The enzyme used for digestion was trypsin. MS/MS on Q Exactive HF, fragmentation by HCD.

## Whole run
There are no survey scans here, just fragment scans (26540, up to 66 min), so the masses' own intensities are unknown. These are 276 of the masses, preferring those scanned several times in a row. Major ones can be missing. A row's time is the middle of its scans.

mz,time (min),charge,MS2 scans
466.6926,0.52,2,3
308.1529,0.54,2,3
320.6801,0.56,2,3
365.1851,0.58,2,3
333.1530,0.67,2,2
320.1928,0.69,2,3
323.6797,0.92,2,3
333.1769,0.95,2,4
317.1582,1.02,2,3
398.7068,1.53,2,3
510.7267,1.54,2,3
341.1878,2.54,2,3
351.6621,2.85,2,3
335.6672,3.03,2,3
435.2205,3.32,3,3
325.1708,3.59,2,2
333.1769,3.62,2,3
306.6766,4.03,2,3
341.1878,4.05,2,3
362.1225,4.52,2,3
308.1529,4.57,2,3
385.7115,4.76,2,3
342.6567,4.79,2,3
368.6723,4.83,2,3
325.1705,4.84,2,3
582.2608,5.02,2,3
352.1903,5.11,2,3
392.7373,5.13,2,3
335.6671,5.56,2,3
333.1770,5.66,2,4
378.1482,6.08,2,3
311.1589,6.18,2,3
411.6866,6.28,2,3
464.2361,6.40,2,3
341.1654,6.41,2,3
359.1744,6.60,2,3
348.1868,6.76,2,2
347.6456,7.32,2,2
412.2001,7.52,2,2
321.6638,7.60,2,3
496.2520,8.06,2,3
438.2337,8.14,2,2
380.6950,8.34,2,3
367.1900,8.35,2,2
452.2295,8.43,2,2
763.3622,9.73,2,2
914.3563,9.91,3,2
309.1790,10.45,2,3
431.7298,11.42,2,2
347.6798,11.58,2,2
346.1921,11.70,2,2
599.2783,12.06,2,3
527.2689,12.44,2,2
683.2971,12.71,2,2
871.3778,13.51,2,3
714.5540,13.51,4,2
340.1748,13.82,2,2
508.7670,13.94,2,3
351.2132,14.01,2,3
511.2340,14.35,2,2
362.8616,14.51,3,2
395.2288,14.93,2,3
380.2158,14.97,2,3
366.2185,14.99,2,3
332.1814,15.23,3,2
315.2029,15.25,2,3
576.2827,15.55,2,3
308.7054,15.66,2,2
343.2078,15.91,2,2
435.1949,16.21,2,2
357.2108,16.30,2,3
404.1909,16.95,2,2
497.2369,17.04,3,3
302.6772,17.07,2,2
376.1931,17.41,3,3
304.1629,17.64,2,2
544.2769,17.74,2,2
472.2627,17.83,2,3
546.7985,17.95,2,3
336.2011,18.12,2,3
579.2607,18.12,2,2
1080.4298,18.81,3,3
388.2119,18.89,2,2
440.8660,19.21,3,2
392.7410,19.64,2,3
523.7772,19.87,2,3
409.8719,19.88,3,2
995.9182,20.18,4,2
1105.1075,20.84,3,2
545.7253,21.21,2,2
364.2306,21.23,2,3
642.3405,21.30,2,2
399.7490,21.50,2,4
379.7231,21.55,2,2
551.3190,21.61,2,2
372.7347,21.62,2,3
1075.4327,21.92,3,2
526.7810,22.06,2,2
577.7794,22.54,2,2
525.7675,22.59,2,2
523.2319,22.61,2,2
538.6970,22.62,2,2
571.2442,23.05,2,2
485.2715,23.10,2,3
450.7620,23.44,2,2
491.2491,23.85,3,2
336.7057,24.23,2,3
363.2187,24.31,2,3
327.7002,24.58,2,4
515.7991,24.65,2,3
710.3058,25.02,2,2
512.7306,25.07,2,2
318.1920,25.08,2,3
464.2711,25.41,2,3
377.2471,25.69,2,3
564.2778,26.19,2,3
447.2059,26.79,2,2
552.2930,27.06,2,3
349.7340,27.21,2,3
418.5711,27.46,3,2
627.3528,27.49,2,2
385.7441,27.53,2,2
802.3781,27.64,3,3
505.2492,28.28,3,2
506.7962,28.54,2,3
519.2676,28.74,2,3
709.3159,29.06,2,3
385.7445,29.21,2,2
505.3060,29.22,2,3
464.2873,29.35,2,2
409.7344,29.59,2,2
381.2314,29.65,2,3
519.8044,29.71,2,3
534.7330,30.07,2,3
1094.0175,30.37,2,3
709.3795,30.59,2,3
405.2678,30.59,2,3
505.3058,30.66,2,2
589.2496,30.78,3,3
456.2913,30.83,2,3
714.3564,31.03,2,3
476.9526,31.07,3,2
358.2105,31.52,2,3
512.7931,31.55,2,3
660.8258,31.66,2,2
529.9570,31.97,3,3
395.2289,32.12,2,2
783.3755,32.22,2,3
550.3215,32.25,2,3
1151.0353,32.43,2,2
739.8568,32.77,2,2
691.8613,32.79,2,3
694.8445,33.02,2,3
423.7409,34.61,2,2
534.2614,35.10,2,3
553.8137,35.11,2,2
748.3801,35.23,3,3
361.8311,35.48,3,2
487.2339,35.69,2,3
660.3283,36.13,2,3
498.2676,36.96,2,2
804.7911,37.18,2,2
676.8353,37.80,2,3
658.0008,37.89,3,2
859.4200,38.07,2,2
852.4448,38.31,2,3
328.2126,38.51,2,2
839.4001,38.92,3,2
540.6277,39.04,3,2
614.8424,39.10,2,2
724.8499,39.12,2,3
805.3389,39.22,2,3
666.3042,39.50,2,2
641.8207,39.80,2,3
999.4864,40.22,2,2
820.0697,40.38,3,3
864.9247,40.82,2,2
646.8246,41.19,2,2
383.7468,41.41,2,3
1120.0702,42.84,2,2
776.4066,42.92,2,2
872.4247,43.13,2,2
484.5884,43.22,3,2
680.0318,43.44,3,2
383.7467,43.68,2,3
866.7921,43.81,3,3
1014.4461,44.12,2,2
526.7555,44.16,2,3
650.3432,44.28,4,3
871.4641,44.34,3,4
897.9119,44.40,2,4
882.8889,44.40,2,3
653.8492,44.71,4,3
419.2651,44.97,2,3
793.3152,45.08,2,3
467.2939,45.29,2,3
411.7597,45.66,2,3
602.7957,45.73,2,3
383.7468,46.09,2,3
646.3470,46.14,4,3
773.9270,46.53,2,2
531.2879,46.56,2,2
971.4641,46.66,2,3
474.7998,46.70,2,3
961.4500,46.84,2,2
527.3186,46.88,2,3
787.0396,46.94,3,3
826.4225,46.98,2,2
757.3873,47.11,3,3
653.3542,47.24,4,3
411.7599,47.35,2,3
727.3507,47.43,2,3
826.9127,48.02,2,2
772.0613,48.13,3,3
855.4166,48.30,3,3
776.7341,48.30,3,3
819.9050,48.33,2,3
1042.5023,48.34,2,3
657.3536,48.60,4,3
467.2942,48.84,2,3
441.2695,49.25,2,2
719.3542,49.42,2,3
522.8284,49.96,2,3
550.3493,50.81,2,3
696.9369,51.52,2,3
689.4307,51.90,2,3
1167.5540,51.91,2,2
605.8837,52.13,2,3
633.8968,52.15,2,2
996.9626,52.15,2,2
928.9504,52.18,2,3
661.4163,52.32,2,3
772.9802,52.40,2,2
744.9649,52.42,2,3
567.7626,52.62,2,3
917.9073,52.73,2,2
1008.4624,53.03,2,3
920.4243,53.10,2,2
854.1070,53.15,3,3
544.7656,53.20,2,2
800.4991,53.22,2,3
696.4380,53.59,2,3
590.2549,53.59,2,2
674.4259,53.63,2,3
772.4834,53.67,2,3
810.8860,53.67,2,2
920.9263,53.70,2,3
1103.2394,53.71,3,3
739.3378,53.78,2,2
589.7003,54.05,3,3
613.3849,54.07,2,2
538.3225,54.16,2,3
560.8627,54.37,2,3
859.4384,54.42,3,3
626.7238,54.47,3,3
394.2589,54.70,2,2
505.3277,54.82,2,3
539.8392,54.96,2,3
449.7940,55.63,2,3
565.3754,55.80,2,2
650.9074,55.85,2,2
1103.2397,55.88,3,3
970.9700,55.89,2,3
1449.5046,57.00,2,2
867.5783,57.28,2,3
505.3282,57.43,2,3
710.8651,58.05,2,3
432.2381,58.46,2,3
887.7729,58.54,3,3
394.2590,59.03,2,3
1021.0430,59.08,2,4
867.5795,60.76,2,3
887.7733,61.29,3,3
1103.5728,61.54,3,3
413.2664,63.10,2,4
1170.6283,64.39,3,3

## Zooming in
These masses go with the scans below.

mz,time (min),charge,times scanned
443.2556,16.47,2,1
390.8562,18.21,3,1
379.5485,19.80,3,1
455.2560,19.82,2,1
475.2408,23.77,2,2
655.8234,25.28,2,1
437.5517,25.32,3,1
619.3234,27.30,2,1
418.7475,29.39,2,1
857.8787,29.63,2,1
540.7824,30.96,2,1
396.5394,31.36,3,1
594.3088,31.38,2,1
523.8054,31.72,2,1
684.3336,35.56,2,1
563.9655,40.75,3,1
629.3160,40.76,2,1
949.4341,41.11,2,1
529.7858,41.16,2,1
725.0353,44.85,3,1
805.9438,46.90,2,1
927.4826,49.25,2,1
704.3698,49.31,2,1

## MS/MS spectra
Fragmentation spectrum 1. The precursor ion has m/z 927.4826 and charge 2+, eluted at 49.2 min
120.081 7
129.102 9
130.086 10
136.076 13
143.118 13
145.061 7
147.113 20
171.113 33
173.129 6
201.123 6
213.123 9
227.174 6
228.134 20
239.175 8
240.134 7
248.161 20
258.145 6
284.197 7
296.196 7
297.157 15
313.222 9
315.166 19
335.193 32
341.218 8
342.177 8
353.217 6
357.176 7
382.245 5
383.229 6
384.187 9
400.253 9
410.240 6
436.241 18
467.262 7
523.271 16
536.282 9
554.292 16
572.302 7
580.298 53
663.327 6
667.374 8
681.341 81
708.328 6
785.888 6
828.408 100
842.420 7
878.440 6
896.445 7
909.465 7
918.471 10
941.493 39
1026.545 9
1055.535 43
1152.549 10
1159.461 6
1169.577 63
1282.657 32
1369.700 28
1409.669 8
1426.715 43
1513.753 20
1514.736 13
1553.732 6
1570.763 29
Call: LGLGSGSLNNLFTGSTSTK
Confidence: 99%
Fragment assignments: y8 828.41, y7 681.34, y11 1169.58, y6 580.30, y14 1426.72, y10 1055.54, y9 941.49, b2 171.11, y3 335.19, y12 1282.66, y16 1570.76, y13 1369.70, LN internal 228.13, y2 248.16, y15 1513.75, y1 147.11, SLN internal 315.17, y4 436.24, b7-H2O 554.29, y5 523.27, SLN-H2O internal 297.16, a2 143.12, y1-NH3 130.09, parent-H2O++ 918.47, y11-NH3 1152.55, y1-H2O 129.10, a4 313.22, b11 1026.55, b8-H2O 667.37, LNN internal 342.18, b4 341.22, b7 572.30, b3 284.20, b10-NH3 896.45, b6-H2O 467.26, GS internal 145.06, LGS-H2O internal 240.13, immonium F 120.08, y17++ 842.42, y7-H2O 663.33, b5-H2O 410.24, LGS internal 258.15, y16-NH3 1553.73, y16++ 785.89, SL internal 201.12, SL-CO internal 173.13

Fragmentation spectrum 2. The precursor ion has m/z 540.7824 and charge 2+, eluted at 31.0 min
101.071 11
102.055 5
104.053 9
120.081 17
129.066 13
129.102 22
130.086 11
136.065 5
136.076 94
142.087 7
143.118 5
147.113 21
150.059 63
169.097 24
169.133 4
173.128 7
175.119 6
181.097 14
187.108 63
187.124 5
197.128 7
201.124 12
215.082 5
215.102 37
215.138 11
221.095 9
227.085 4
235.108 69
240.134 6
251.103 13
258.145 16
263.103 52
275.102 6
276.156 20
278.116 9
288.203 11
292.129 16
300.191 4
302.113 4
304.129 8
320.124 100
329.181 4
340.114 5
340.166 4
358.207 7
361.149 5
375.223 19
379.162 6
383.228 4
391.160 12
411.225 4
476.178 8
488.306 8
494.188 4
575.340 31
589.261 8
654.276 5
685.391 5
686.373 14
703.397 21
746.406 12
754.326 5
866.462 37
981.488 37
Call: VDYQSLVEK
Confidence: 99%
Fragment assignments: immonium Y 136.08, a2 187.11, y8 981.49, y7 866.46, b2 215.10, y5 575.34, y1-H2O 129.10, y6 703.40, y1 147.11, y2 276.16, y3 375.22, y2-H2O 258.15, y6-NH3 686.37, immonium Q 101.07, y1-NH3 130.09, y4 488.31, YQS internal 379.16, YQS-H2O internal 361.15, y6-H2O 685.39, immonium E 102.06, SLV internal 300.19, DYQS internal 494.19, QSL internal 329.18

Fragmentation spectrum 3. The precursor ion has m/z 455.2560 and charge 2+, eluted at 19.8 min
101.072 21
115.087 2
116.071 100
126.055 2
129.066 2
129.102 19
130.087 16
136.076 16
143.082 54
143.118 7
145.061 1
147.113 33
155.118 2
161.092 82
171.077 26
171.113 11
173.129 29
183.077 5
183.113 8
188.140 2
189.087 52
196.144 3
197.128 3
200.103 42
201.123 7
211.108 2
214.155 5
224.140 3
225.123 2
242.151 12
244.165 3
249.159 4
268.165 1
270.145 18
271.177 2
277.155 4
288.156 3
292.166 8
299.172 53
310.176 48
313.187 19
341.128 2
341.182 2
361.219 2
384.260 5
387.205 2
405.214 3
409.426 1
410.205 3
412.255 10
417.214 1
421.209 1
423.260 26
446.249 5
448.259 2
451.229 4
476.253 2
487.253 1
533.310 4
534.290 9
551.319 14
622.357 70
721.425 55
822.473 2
Call: STVAQIYK
Confidence: 99%
Fragment assignments: a2 161.09, y5 622.36, y6 721.43, VAQ internal 299.17, b2 189.09, y2 310.18, AQ internal 200.10, y1 147.11, TV-CO internal 173.13, b2-H2O 171.08, y3 423.26, immonium Q 101.07, AQI internal 313.19, y1-H2O 129.10, b3-H2O 270.15, immonium Y 136.08, y1-NH3 130.09, y4 551.32, QI internal 242.15, VA internal 171.11, VAQI internal 412.26, y4-NH3 534.29, TV-H2O internal 183.11, y2-H2O 292.17, VA-CO internal 143.12, TV internal 201.12, QI-CO internal 214.16, parent-H2O++ 446.25, y4-H2O 533.31, IY-CO internal 249.16, IY internal 277.16, b3 288.16, QIY internal 405.21, y7 822.47, b4-H2O 341.18, AQIY internal 476.25, y6++ 361.22, b5 487.25

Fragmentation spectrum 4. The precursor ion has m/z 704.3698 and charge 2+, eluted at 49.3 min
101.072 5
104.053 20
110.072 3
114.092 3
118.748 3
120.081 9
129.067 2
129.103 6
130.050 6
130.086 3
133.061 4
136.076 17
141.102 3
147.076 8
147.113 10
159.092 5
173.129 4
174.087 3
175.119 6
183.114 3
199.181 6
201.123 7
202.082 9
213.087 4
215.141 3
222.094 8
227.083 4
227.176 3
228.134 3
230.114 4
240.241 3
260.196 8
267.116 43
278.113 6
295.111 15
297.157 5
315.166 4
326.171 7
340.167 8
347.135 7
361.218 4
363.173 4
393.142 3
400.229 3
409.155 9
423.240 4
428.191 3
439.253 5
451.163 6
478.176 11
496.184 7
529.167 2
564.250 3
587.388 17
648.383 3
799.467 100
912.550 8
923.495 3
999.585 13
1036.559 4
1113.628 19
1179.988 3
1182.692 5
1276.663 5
Call: MYNSIPDLLVSR
Confidence: 99%
Fragment assignments: y7 799.47, a2 267.12, immonium M 104.05, y10 1113.63, y5 587.39, immonium Y 136.08, b2 295.11, y9 999.59, b4-H2O 478.18, NS internal 202.08, b3 409.16, y8 912.55, SI internal 201.12, IPD internal 326.17, b4 496.18, LL-CO internal 199.18, y1 175.12, YN internal 278.11, IPDL internal 439.25, NSI-H2O internal 297.16, y3 361.22, PD internal 213.09, NSI internal 315.17, SI-CO internal 173.13, LL internal 227.18, NS-CO internal 174.09, SI-H2O internal 183.11

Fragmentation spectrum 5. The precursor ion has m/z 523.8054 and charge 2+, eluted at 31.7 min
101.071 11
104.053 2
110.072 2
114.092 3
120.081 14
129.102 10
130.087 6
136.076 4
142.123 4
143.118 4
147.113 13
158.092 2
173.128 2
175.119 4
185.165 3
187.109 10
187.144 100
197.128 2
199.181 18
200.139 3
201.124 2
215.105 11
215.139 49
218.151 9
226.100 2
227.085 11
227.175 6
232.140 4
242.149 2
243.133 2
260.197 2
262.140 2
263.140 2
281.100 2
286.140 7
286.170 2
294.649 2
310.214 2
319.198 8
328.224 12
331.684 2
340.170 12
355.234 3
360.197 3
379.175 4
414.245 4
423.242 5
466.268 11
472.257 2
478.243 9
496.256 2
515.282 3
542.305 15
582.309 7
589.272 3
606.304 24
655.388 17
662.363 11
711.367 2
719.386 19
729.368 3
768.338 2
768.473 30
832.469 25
Call: TILIQVM(ox)GR
Confidence: 99%
Fragment assignments: a2 187.14, b2 215.14, y7-CH4SO 768.47, y7 832.47, y5 606.30, y6 719.39, IL-CO internal 199.18, y6-CH4SO 655.39, y5-CH4SO 542.31, b3 328.22, immonium Q 101.07, y4 478.24, IL internal 227.18, y1 175.12, y4-CH4SO 414.25, y2 232.14, y3 379.18, LIQ internal 355.23, y5-NH3 589.27, y6++ 360.20, b2-H2O 197.13, IQ internal 242.15, b3-H2O 310.21, y1-NH3 158.09, immonium M 104.05

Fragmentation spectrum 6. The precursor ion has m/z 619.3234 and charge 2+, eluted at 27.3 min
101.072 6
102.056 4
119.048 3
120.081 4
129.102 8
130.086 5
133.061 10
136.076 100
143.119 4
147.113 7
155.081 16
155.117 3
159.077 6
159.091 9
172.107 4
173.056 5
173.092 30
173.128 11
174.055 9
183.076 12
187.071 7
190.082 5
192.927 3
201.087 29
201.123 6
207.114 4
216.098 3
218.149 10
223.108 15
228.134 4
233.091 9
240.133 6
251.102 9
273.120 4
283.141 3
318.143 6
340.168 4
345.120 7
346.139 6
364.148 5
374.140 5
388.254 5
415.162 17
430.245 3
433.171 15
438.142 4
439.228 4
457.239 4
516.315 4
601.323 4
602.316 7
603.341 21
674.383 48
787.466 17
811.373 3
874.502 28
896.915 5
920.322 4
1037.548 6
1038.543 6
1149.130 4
Call: EAYSIASQGLAK
Confidence: 99%
Fragment assignments: immonium Y 136.08, y7 674.38, a2 173.09, b2 201.09, y9 874.50, y6 603.34, y8 787.47, YS-CO internal 223.11, b4-H2O 433.17, b2-H2O 183.08, y2 218.15, YS-H2O internal 233.09, YS internal 251.10, y1-H2O 129.10, y1 147.11, y2-NH3 201.12, b3-H2O 346.14, y10 M+1 1038.54, AS internal 159.08, immonium Q 101.07, y10 1037.55, b3 364.15, y4 388.25, y1-NH3 130.09, a1 102.06, SQG internal 273.12, y5 516.32, SQ internal 216.10

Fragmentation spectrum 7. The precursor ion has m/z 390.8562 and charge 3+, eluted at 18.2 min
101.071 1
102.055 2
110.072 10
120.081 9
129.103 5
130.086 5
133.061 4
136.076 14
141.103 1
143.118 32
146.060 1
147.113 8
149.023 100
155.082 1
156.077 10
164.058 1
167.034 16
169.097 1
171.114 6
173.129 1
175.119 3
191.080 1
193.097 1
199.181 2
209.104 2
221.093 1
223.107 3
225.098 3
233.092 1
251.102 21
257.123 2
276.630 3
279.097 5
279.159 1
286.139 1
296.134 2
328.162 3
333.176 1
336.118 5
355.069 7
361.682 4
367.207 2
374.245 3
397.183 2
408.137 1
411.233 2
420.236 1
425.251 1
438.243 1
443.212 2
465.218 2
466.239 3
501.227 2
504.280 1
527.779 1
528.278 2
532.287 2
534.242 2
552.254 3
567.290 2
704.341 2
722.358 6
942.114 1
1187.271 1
Call: AVDYGLSHATH
Confidence: 99%
Fragment assignments: a2 143.12, immonium Y 136.08, y1 156.08, immonium H 110.07, b2 171.11, y7 722.36, DYG internal 336.12, y7++ 361.68, y3 328.16, y5 552.25, y5++ 276.63, y8++ 443.21, y2 257.12, SHAT internal 397.18, y5-H2O 534.24, y7-H2O 704.34, y4 465.22, SHA internal 296.13, b3 286.14, y6++ 333.18

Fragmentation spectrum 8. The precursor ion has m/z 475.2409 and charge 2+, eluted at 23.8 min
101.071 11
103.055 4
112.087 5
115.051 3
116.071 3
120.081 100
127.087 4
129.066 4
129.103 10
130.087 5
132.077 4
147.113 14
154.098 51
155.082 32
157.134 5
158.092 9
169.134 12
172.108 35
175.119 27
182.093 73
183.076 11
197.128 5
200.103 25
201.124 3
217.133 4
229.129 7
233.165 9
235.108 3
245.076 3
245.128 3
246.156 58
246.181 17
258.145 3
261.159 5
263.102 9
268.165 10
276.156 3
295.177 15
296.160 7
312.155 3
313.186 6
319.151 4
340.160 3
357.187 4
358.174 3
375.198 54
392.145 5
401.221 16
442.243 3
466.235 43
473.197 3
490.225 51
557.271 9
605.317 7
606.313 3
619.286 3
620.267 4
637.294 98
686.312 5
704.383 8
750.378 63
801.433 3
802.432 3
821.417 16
Call: QAIFDEAR
Confidence: 99%
Fragment assignments: immonium F 120.08, y5 637.29, b2-H2O 182.09, y6 750.38, y2 246.16, y3 375.20, y4 490.23, parent-H2O++ 466.24, a2 172.11, y1 175.12, b2 200.10, y7 821.42, b3-H2O 295.18, a1 101.07, b2-NH3 183.08, FD internal 263.10, IF-CO internal 233.17, y1-NH3 158.09, b5-H2O 557.27, y2-NH3 229.13, b3-NH3 296.16, b3 313.19, b6-H2O 686.31, FDE internal 392.15, IF internal 261.16, immonium R-NH3 112.09, y3-H2O 357.19, y5-NH3 620.27, y5++ 319.15, FD-CO internal 235.11, DE internal 245.08, b4-H2O 442.24, y4-NH3 473.20, y5-H2O 619.29, y3-NH3 358.17

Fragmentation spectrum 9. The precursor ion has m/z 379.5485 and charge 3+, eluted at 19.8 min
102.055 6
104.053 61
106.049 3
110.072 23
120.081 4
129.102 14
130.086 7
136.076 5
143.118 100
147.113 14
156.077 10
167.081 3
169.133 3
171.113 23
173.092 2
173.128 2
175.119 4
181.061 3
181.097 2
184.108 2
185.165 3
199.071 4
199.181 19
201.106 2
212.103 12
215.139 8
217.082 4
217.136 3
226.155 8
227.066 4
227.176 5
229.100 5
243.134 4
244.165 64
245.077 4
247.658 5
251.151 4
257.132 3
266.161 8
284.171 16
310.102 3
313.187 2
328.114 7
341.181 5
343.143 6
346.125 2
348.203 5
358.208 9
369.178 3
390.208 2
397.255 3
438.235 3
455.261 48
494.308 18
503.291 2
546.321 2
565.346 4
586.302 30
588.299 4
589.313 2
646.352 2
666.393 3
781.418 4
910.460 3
Call: LIEDTAPLHK
Confidence: 99%
Fragment assignments: immonium H 110.07, a2 199.18, y4 494.31, y2 284.17, y1-H2O 129.10, y1 147.11, y2-H2O 266.16, y1-NH3 130.09, immonium E 102.06, b2 227.18, y4++ 247.66, y7 781.42, y5 565.35, y3 397.26, y6 666.39, y8 910.46

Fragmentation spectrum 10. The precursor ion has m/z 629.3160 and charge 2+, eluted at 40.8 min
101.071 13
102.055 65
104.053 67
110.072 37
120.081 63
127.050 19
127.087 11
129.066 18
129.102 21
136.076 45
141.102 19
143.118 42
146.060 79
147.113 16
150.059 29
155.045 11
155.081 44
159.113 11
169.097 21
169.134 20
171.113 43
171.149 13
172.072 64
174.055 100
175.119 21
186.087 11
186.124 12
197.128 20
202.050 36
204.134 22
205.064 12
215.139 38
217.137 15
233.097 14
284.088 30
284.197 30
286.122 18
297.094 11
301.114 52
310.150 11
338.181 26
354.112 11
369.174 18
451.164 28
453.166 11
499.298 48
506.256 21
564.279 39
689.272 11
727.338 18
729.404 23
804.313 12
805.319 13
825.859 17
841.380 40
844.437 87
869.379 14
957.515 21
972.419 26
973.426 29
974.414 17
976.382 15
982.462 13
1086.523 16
Call: GNEIDVMGPLGR
Confidence: 99%
Fragment assignments: y8 844.44, immonium M 104.05, immonium E 102.06, b2 172.07, b3 301.11, y5 499.30, b3-NH3 284.09, y7 729.40, y1 175.12, y9 957.52, MGP internal 286.12, b2-NH3 155.05

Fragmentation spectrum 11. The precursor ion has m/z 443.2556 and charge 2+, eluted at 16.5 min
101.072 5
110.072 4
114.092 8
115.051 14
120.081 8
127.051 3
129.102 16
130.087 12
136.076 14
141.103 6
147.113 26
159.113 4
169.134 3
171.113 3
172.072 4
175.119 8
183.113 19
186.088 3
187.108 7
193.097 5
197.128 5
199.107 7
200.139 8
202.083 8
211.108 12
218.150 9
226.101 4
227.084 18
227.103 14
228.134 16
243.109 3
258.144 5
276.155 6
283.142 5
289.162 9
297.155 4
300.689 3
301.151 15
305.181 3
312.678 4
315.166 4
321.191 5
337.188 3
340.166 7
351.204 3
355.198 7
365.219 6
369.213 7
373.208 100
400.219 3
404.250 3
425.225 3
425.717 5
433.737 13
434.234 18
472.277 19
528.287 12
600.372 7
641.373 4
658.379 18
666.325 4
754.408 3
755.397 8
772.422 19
Call: INSVVPEK
Confidence: 99%
Fragment assignments: y3 373.21, y1 147.11, y7 772.42, y4 472.28, y6 658.38, y1-H2O 129.10, b2 228.13, NSV internal 301.15, PE internal 227.10, b2-NH3 211.11, y1-NH3 130.09, y7-NH3 755.40, NS internal 202.08, a2 200.14, SV internal 187.11, y3-H2O 355.20, PE-CO internal 199.11, y2 276.16, NSV-H2O internal 283.14, y2-H2O 258.14, VP internal 197.13, b3-H2O 297.16, b3 315.17, SV-CO internal 159.11, y7-H2O 754.41, NSVV internal 400.22, VP-CO internal 169.13

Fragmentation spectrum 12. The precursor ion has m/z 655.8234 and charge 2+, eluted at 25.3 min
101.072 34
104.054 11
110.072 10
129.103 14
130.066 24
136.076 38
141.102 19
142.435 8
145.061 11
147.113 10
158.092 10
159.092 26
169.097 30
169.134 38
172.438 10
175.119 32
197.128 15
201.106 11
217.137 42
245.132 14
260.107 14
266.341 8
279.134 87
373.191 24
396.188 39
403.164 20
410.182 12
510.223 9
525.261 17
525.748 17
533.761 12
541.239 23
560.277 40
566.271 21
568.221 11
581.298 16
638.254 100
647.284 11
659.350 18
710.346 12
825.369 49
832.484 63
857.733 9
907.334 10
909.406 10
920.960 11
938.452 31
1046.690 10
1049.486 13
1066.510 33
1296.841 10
Call: LMQIDEYKDR
Confidence: 99%
Fragment assignments: y6 825.37, a2 217.14, immonium Y 136.08, immonium Q 101.07, y8 1066.51, y1 175.12, y7 938.45, b3 373.19, y4 581.30, b2 245.13, y8-NH3 1049.49, y5 710.35, y8++ 533.76, immonium M 104.05, y1-NH3 158.09

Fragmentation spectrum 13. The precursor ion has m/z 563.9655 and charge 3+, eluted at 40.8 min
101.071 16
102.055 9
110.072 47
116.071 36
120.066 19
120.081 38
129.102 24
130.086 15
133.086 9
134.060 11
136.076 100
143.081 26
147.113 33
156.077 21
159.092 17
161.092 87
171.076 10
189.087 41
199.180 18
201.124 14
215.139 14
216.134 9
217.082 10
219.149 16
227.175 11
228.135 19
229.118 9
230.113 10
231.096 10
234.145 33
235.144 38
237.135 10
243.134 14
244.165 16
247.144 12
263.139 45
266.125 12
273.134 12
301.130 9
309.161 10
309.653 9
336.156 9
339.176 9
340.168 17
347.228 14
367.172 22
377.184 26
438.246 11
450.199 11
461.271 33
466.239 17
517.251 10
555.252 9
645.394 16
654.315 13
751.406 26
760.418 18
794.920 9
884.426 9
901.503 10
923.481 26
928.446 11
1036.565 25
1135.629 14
Call: TSTGAHVLYDAINLSK
Confidence: 99%
Fragment assignments: immonium Y 136.08, a2 161.09, immonium H 110.07, b2 189.09, y4 461.27, y2 234.15, y1 147.11, y8 923.48, y14++ 751.41, y9 1036.57, y1-H2O 129.10, TGAH internal 367.17, IN internal 228.14, y7 760.42, y6 645.39, y1-NH3 130.09, y3 347.23, LS internal 201.12, y10 1135.63, b7 654.32, GAH internal 266.13, HV internal 237.14, TGA internal 230.11, b2-H2O 171.08, y15++ 794.92, b6 555.25, y2-H2O 216.13

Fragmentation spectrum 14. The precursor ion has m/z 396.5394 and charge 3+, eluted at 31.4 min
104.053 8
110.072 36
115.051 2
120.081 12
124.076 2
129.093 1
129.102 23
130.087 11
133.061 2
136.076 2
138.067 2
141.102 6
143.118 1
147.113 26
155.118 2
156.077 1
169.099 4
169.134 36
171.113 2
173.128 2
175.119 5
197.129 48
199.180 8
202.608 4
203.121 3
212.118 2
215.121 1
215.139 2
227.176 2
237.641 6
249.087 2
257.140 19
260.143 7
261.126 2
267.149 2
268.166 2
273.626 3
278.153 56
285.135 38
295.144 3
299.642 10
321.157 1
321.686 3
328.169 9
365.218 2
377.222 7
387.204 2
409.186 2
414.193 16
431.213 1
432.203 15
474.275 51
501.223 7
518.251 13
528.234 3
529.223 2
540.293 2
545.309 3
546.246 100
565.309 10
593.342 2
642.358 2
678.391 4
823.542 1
Call: HFFNPAPVMK
Confidence: 99%
Fragment assignments: b4 546.25, y2 278.15, y4 474.28, PV internal 197.13, b2 285.14, PV-CO internal 169.13, immonium H 110.07, y1 147.11, y1-H2O 129.10, a2 257.14, b3-H2O 414.19, b3 432.20, a4 518.25, immonium F 120.08, y1-NH3 130.09, PVM internal 328.17, immonium M 104.05, y2-H2O 260.14, y3 377.22, y4++ 237.64, PA-CO internal 141.10, PA internal 169.10, b4-H2O 528.23, b4++ 273.63, y5 545.31, y6++ 321.69, FF internal 295.14, b4-NH3 529.22, FFN internal 409.19, FF-CO internal 267.15, y2-NH3 261.13, APV internal 268.17, PAPV internal 365.22

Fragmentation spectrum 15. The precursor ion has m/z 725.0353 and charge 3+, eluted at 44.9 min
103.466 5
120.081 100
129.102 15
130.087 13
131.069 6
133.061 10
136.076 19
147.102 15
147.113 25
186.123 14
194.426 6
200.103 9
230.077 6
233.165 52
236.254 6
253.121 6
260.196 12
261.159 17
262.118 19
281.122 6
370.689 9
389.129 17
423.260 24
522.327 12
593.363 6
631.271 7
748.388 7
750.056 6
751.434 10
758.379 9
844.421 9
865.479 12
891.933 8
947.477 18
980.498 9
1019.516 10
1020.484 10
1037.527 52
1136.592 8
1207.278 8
Call: FIAQNTTFNVGDNGTAVYLK
Confidence: 99%
Fragment assignments: immonium F 120.08, a2 233.17, y10 1037.53, y1 147.11, y3 423.26, FN internal 262.12, immonium Y 136.08, b2 261.16, y1-H2O 129.10, y1-NH3 130.09, y8 865.48, y4 522.33, y2 260.20, y7 751.43, b9-NH3 1020.48, y10-H2O 1019.52, y9 980.50, AQ internal 200.10, b7-H2O 758.38, DN internal 230.08, y5 593.36

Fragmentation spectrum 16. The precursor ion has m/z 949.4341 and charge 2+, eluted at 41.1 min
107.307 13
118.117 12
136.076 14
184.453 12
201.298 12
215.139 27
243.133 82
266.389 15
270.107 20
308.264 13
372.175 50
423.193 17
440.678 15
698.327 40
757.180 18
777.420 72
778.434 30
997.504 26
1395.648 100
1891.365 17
Call: LEEMPGDEGYPAYLASR
Confidence: 90%
Fragment assignments: y13 1395.65, b2 243.13, y7 777.42, b3 372.18, y13++ 698.33, a2 215.14, y9 997.50, PGD internal 270.11, immonium Y 136.08

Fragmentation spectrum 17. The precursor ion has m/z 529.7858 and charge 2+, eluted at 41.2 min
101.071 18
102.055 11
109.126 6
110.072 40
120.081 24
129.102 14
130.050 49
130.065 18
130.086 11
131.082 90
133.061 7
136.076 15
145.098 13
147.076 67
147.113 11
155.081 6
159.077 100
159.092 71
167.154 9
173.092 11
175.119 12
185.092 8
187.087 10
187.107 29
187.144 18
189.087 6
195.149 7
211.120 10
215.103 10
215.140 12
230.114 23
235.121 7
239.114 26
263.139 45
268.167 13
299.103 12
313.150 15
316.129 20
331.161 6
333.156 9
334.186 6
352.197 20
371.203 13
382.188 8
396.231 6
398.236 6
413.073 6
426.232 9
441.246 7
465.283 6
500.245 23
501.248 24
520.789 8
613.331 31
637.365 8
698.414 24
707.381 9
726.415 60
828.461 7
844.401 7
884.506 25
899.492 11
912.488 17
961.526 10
Call: RVDEILWQ
Confidence: 98%
Fragment assignments: immonium W 159.09, y1 147.08, b6 726.42, y1-NH3 130.05, b5 613.33, a6 698.41, b4 500.25, y2-NH3 316.13, immonium Q 101.07, b7 912.49, b3 371.20, immonium E 102.06, y2 333.16

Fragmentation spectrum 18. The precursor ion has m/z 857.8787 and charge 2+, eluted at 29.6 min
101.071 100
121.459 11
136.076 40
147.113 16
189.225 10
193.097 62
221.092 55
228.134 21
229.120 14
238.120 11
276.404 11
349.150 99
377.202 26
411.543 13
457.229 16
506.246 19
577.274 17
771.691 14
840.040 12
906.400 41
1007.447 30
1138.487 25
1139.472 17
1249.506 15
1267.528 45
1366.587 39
Call: GYQVEMTAEEAETEK
Confidence: 99%
Fragment assignments: immonium Q 101.07, b3 349.15, a2 193.10, b2 221.09, y11 1267.53, y8 906.40, immonium Y 136.08, y12 1366.59, y9 1007.45, y3 377.20, b10 1138.49, QV internal 228.13, y4 506.25, y5 577.27, y1 147.11, y11-H2O 1249.51

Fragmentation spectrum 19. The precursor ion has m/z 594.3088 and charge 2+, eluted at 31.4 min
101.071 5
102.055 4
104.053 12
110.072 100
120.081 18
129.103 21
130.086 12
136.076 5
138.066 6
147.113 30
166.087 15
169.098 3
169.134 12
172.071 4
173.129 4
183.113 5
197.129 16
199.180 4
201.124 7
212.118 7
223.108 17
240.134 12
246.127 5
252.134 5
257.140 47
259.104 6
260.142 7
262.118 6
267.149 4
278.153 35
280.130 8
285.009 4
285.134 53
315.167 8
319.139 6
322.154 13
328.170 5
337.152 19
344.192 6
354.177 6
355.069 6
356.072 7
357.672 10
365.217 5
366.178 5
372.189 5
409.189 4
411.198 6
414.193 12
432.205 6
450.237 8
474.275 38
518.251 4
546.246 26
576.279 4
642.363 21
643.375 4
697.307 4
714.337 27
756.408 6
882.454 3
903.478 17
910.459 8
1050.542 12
The same neutral mass as scan 14, at another charge and at about the same time. Recurring here: scan 14's b2, b3, b4, y1, y2 and y4.
Call: HFFNPAPVMK
Confidence: 90%
Fragment assignments: immonium H 110.07, b2 285.13, a2 257.14, y4 474.28, y2 278.15, y1 147.11, b6 714.34, b4 546.25, y1-H2O 129.10, y6 642.36, immonium F 120.08, y8 903.48, PV internal 197.13, b5++ 322.15, immonium M 104.05, b3-H2O 414.19, PV-CO internal 169.13, y9 1050.54, y1-NH3 130.09, b6++ 357.67, b8 910.46, y2-H2O 260.14, b3 432.21, FN internal 262.12, y7 756.41, PVM internal 328.17, PAPV internal 365.22, a4 518.25, FFN internal 409.19, b6-NH3 697.31, PA internal 169.10

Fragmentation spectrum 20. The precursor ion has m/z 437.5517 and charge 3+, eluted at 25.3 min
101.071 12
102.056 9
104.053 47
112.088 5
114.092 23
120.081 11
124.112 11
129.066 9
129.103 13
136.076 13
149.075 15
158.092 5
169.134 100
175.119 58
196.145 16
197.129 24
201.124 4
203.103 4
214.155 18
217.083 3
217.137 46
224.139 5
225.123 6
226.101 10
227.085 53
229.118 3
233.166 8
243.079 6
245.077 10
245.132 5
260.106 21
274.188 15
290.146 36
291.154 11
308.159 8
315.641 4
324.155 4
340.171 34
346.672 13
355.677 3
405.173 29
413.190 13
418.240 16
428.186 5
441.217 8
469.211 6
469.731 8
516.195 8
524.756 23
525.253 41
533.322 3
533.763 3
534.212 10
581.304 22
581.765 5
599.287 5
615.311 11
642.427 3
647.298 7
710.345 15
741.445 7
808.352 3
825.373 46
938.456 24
The same neutral mass as scan 12, at another charge and at about the same time. Recurring here: that scan's b2, y1, y4, y5, y6, y7 and y8++.
Call: LMQIDEYKDR
Confidence: 99%
Fragment assignments: y1 175.12, immonium M 104.05, y6 825.37, a2 217.14, y8-NH3++ 525.25, y2 290.15, y7 938.46, y8-H2O++ 524.76, y4 581.30, MQ internal 260.11, y3 418.24, y5 710.35, y5-H2O++ 346.67, y6++ 413.19, immonium Y 136.08, immonium Q 101.07, y4++ 291.15, DE internal 245.08, immonium E 102.06, y7++ 469.73, b2 245.13, immonium R-NH3 112.09, y1-NH3 158.09, y9++ 599.29, ID-CO internal 201.12, DE-CO internal 217.08, y8++ 533.76, y5++ 355.68, y6-NH3 808.35, ID internal 229.12

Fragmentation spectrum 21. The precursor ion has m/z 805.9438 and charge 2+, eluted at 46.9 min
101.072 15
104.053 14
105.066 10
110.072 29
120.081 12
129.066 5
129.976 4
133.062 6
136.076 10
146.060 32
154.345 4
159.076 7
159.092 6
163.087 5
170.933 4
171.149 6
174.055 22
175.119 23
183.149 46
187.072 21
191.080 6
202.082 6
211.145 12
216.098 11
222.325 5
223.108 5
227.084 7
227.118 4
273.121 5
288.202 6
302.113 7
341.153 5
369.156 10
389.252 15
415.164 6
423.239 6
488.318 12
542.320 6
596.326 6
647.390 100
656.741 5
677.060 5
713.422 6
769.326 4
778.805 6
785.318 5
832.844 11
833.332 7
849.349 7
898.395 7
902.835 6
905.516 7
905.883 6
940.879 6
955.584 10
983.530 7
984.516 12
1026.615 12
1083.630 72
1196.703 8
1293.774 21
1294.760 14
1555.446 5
Call: unassigned

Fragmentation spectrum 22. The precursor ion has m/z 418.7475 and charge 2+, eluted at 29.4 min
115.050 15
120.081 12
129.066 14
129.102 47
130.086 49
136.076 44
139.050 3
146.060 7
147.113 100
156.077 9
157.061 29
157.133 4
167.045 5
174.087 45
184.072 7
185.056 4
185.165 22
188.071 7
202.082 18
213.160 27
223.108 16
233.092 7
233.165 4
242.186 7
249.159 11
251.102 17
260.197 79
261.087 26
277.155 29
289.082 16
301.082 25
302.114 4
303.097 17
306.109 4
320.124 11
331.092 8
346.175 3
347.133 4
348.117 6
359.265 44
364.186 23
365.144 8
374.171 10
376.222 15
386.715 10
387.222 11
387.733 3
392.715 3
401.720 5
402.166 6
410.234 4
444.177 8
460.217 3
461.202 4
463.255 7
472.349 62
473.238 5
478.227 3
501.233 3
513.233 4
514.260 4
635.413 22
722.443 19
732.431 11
Call: NSYLVIK
Confidence: 99%
Fragment assignments: y1 147.11, y2 260.20, y4 472.35, y1-NH3 130.09, y1-H2O 129.10, a2 174.09, y3 359.27, immonium Y 136.08, YL internal 277.16, LV internal 213.16, SYL internal 364.19, y5 635.41, LV-CO internal 185.17, y6 722.44, b2 202.08, SY internal 251.10, SY-CO internal 223.11, YLV internal 376.22, YL-CO internal 249.16, b3 365.14, y2-H2O 242.19, SYLV internal 463.26, b2-H2O 184.07, SY-H2O internal 233.09, b3-NH3 348.12, b3-H2O 347.13, b2-NH3 185.06, parent-NH3++ 410.23, b4-NH3 461.20, SYL-H2O internal 346.18, b4-H2O 460.22, b4 478.23

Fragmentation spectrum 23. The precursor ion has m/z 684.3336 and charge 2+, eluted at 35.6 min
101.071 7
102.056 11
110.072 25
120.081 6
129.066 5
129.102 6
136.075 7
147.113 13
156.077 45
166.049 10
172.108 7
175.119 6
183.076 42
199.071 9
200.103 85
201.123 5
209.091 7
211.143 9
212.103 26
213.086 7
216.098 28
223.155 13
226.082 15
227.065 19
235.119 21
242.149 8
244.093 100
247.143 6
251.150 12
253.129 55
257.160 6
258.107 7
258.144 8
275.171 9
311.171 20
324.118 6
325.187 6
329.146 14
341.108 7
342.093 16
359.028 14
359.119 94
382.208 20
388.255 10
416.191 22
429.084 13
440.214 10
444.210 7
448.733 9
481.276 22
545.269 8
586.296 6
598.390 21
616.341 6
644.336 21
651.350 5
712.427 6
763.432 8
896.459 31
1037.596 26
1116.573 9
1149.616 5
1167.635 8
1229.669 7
Call: NEDIPNVAVYPH
Confidence: 99%
Fragment assignments: b2 244.09, b3 359.12, y2 253.13, y1 156.08, y8 896.46, a2 216.10, PN internal 212.10, immonium H 110.07, y3 416.19, PNVAV internal 481.28, PNVAVY internal 644.34, y2-H2O 235.12, PNV internal 311.17, PNVA internal 382.21, b2-NH3 227.07, b3-NH3 342.09, b2-H2O 226.08, immonium E 102.06, DIPN internal 440.21, IP internal 211.14, y8++ 448.73, b3-H2O 341.11, immonium Y 136.08, IPN internal 325.19, y5 586.30

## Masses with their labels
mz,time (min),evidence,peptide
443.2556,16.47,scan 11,INSVVPEK
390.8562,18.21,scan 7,AVDYGLSHATH
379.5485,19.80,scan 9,LIEDTAPLHK
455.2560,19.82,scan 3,STVAQIYK
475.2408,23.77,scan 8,QAIFDEAR
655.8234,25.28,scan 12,LMQIDEYKDR
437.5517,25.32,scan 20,LMQIDEYKDR
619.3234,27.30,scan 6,EAYSIASQGLAK
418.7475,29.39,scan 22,NSYLVIK
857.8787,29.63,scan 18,GYQVEMTAEEAETEK
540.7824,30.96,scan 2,VDYQSLVEK
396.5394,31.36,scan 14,HFFNPAPVMK
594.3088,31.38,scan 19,HFFNPAPVMK
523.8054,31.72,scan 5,TILIQVM(ox)GR
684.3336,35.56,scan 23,NEDIPNVAVYPH
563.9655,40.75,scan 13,TSTGAHVLYDAINLSK
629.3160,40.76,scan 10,GNEIDVMGPLGR
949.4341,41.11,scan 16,LEEMPGDEGYPAYLASR
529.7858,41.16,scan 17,RVDEILWQ
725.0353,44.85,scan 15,FIAQNTTFNVGDNGTAVYLK
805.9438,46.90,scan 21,unassigned
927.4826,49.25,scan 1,LGLGSGSLNNLFTGSTSTK
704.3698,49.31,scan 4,MYNSIPDLLVSR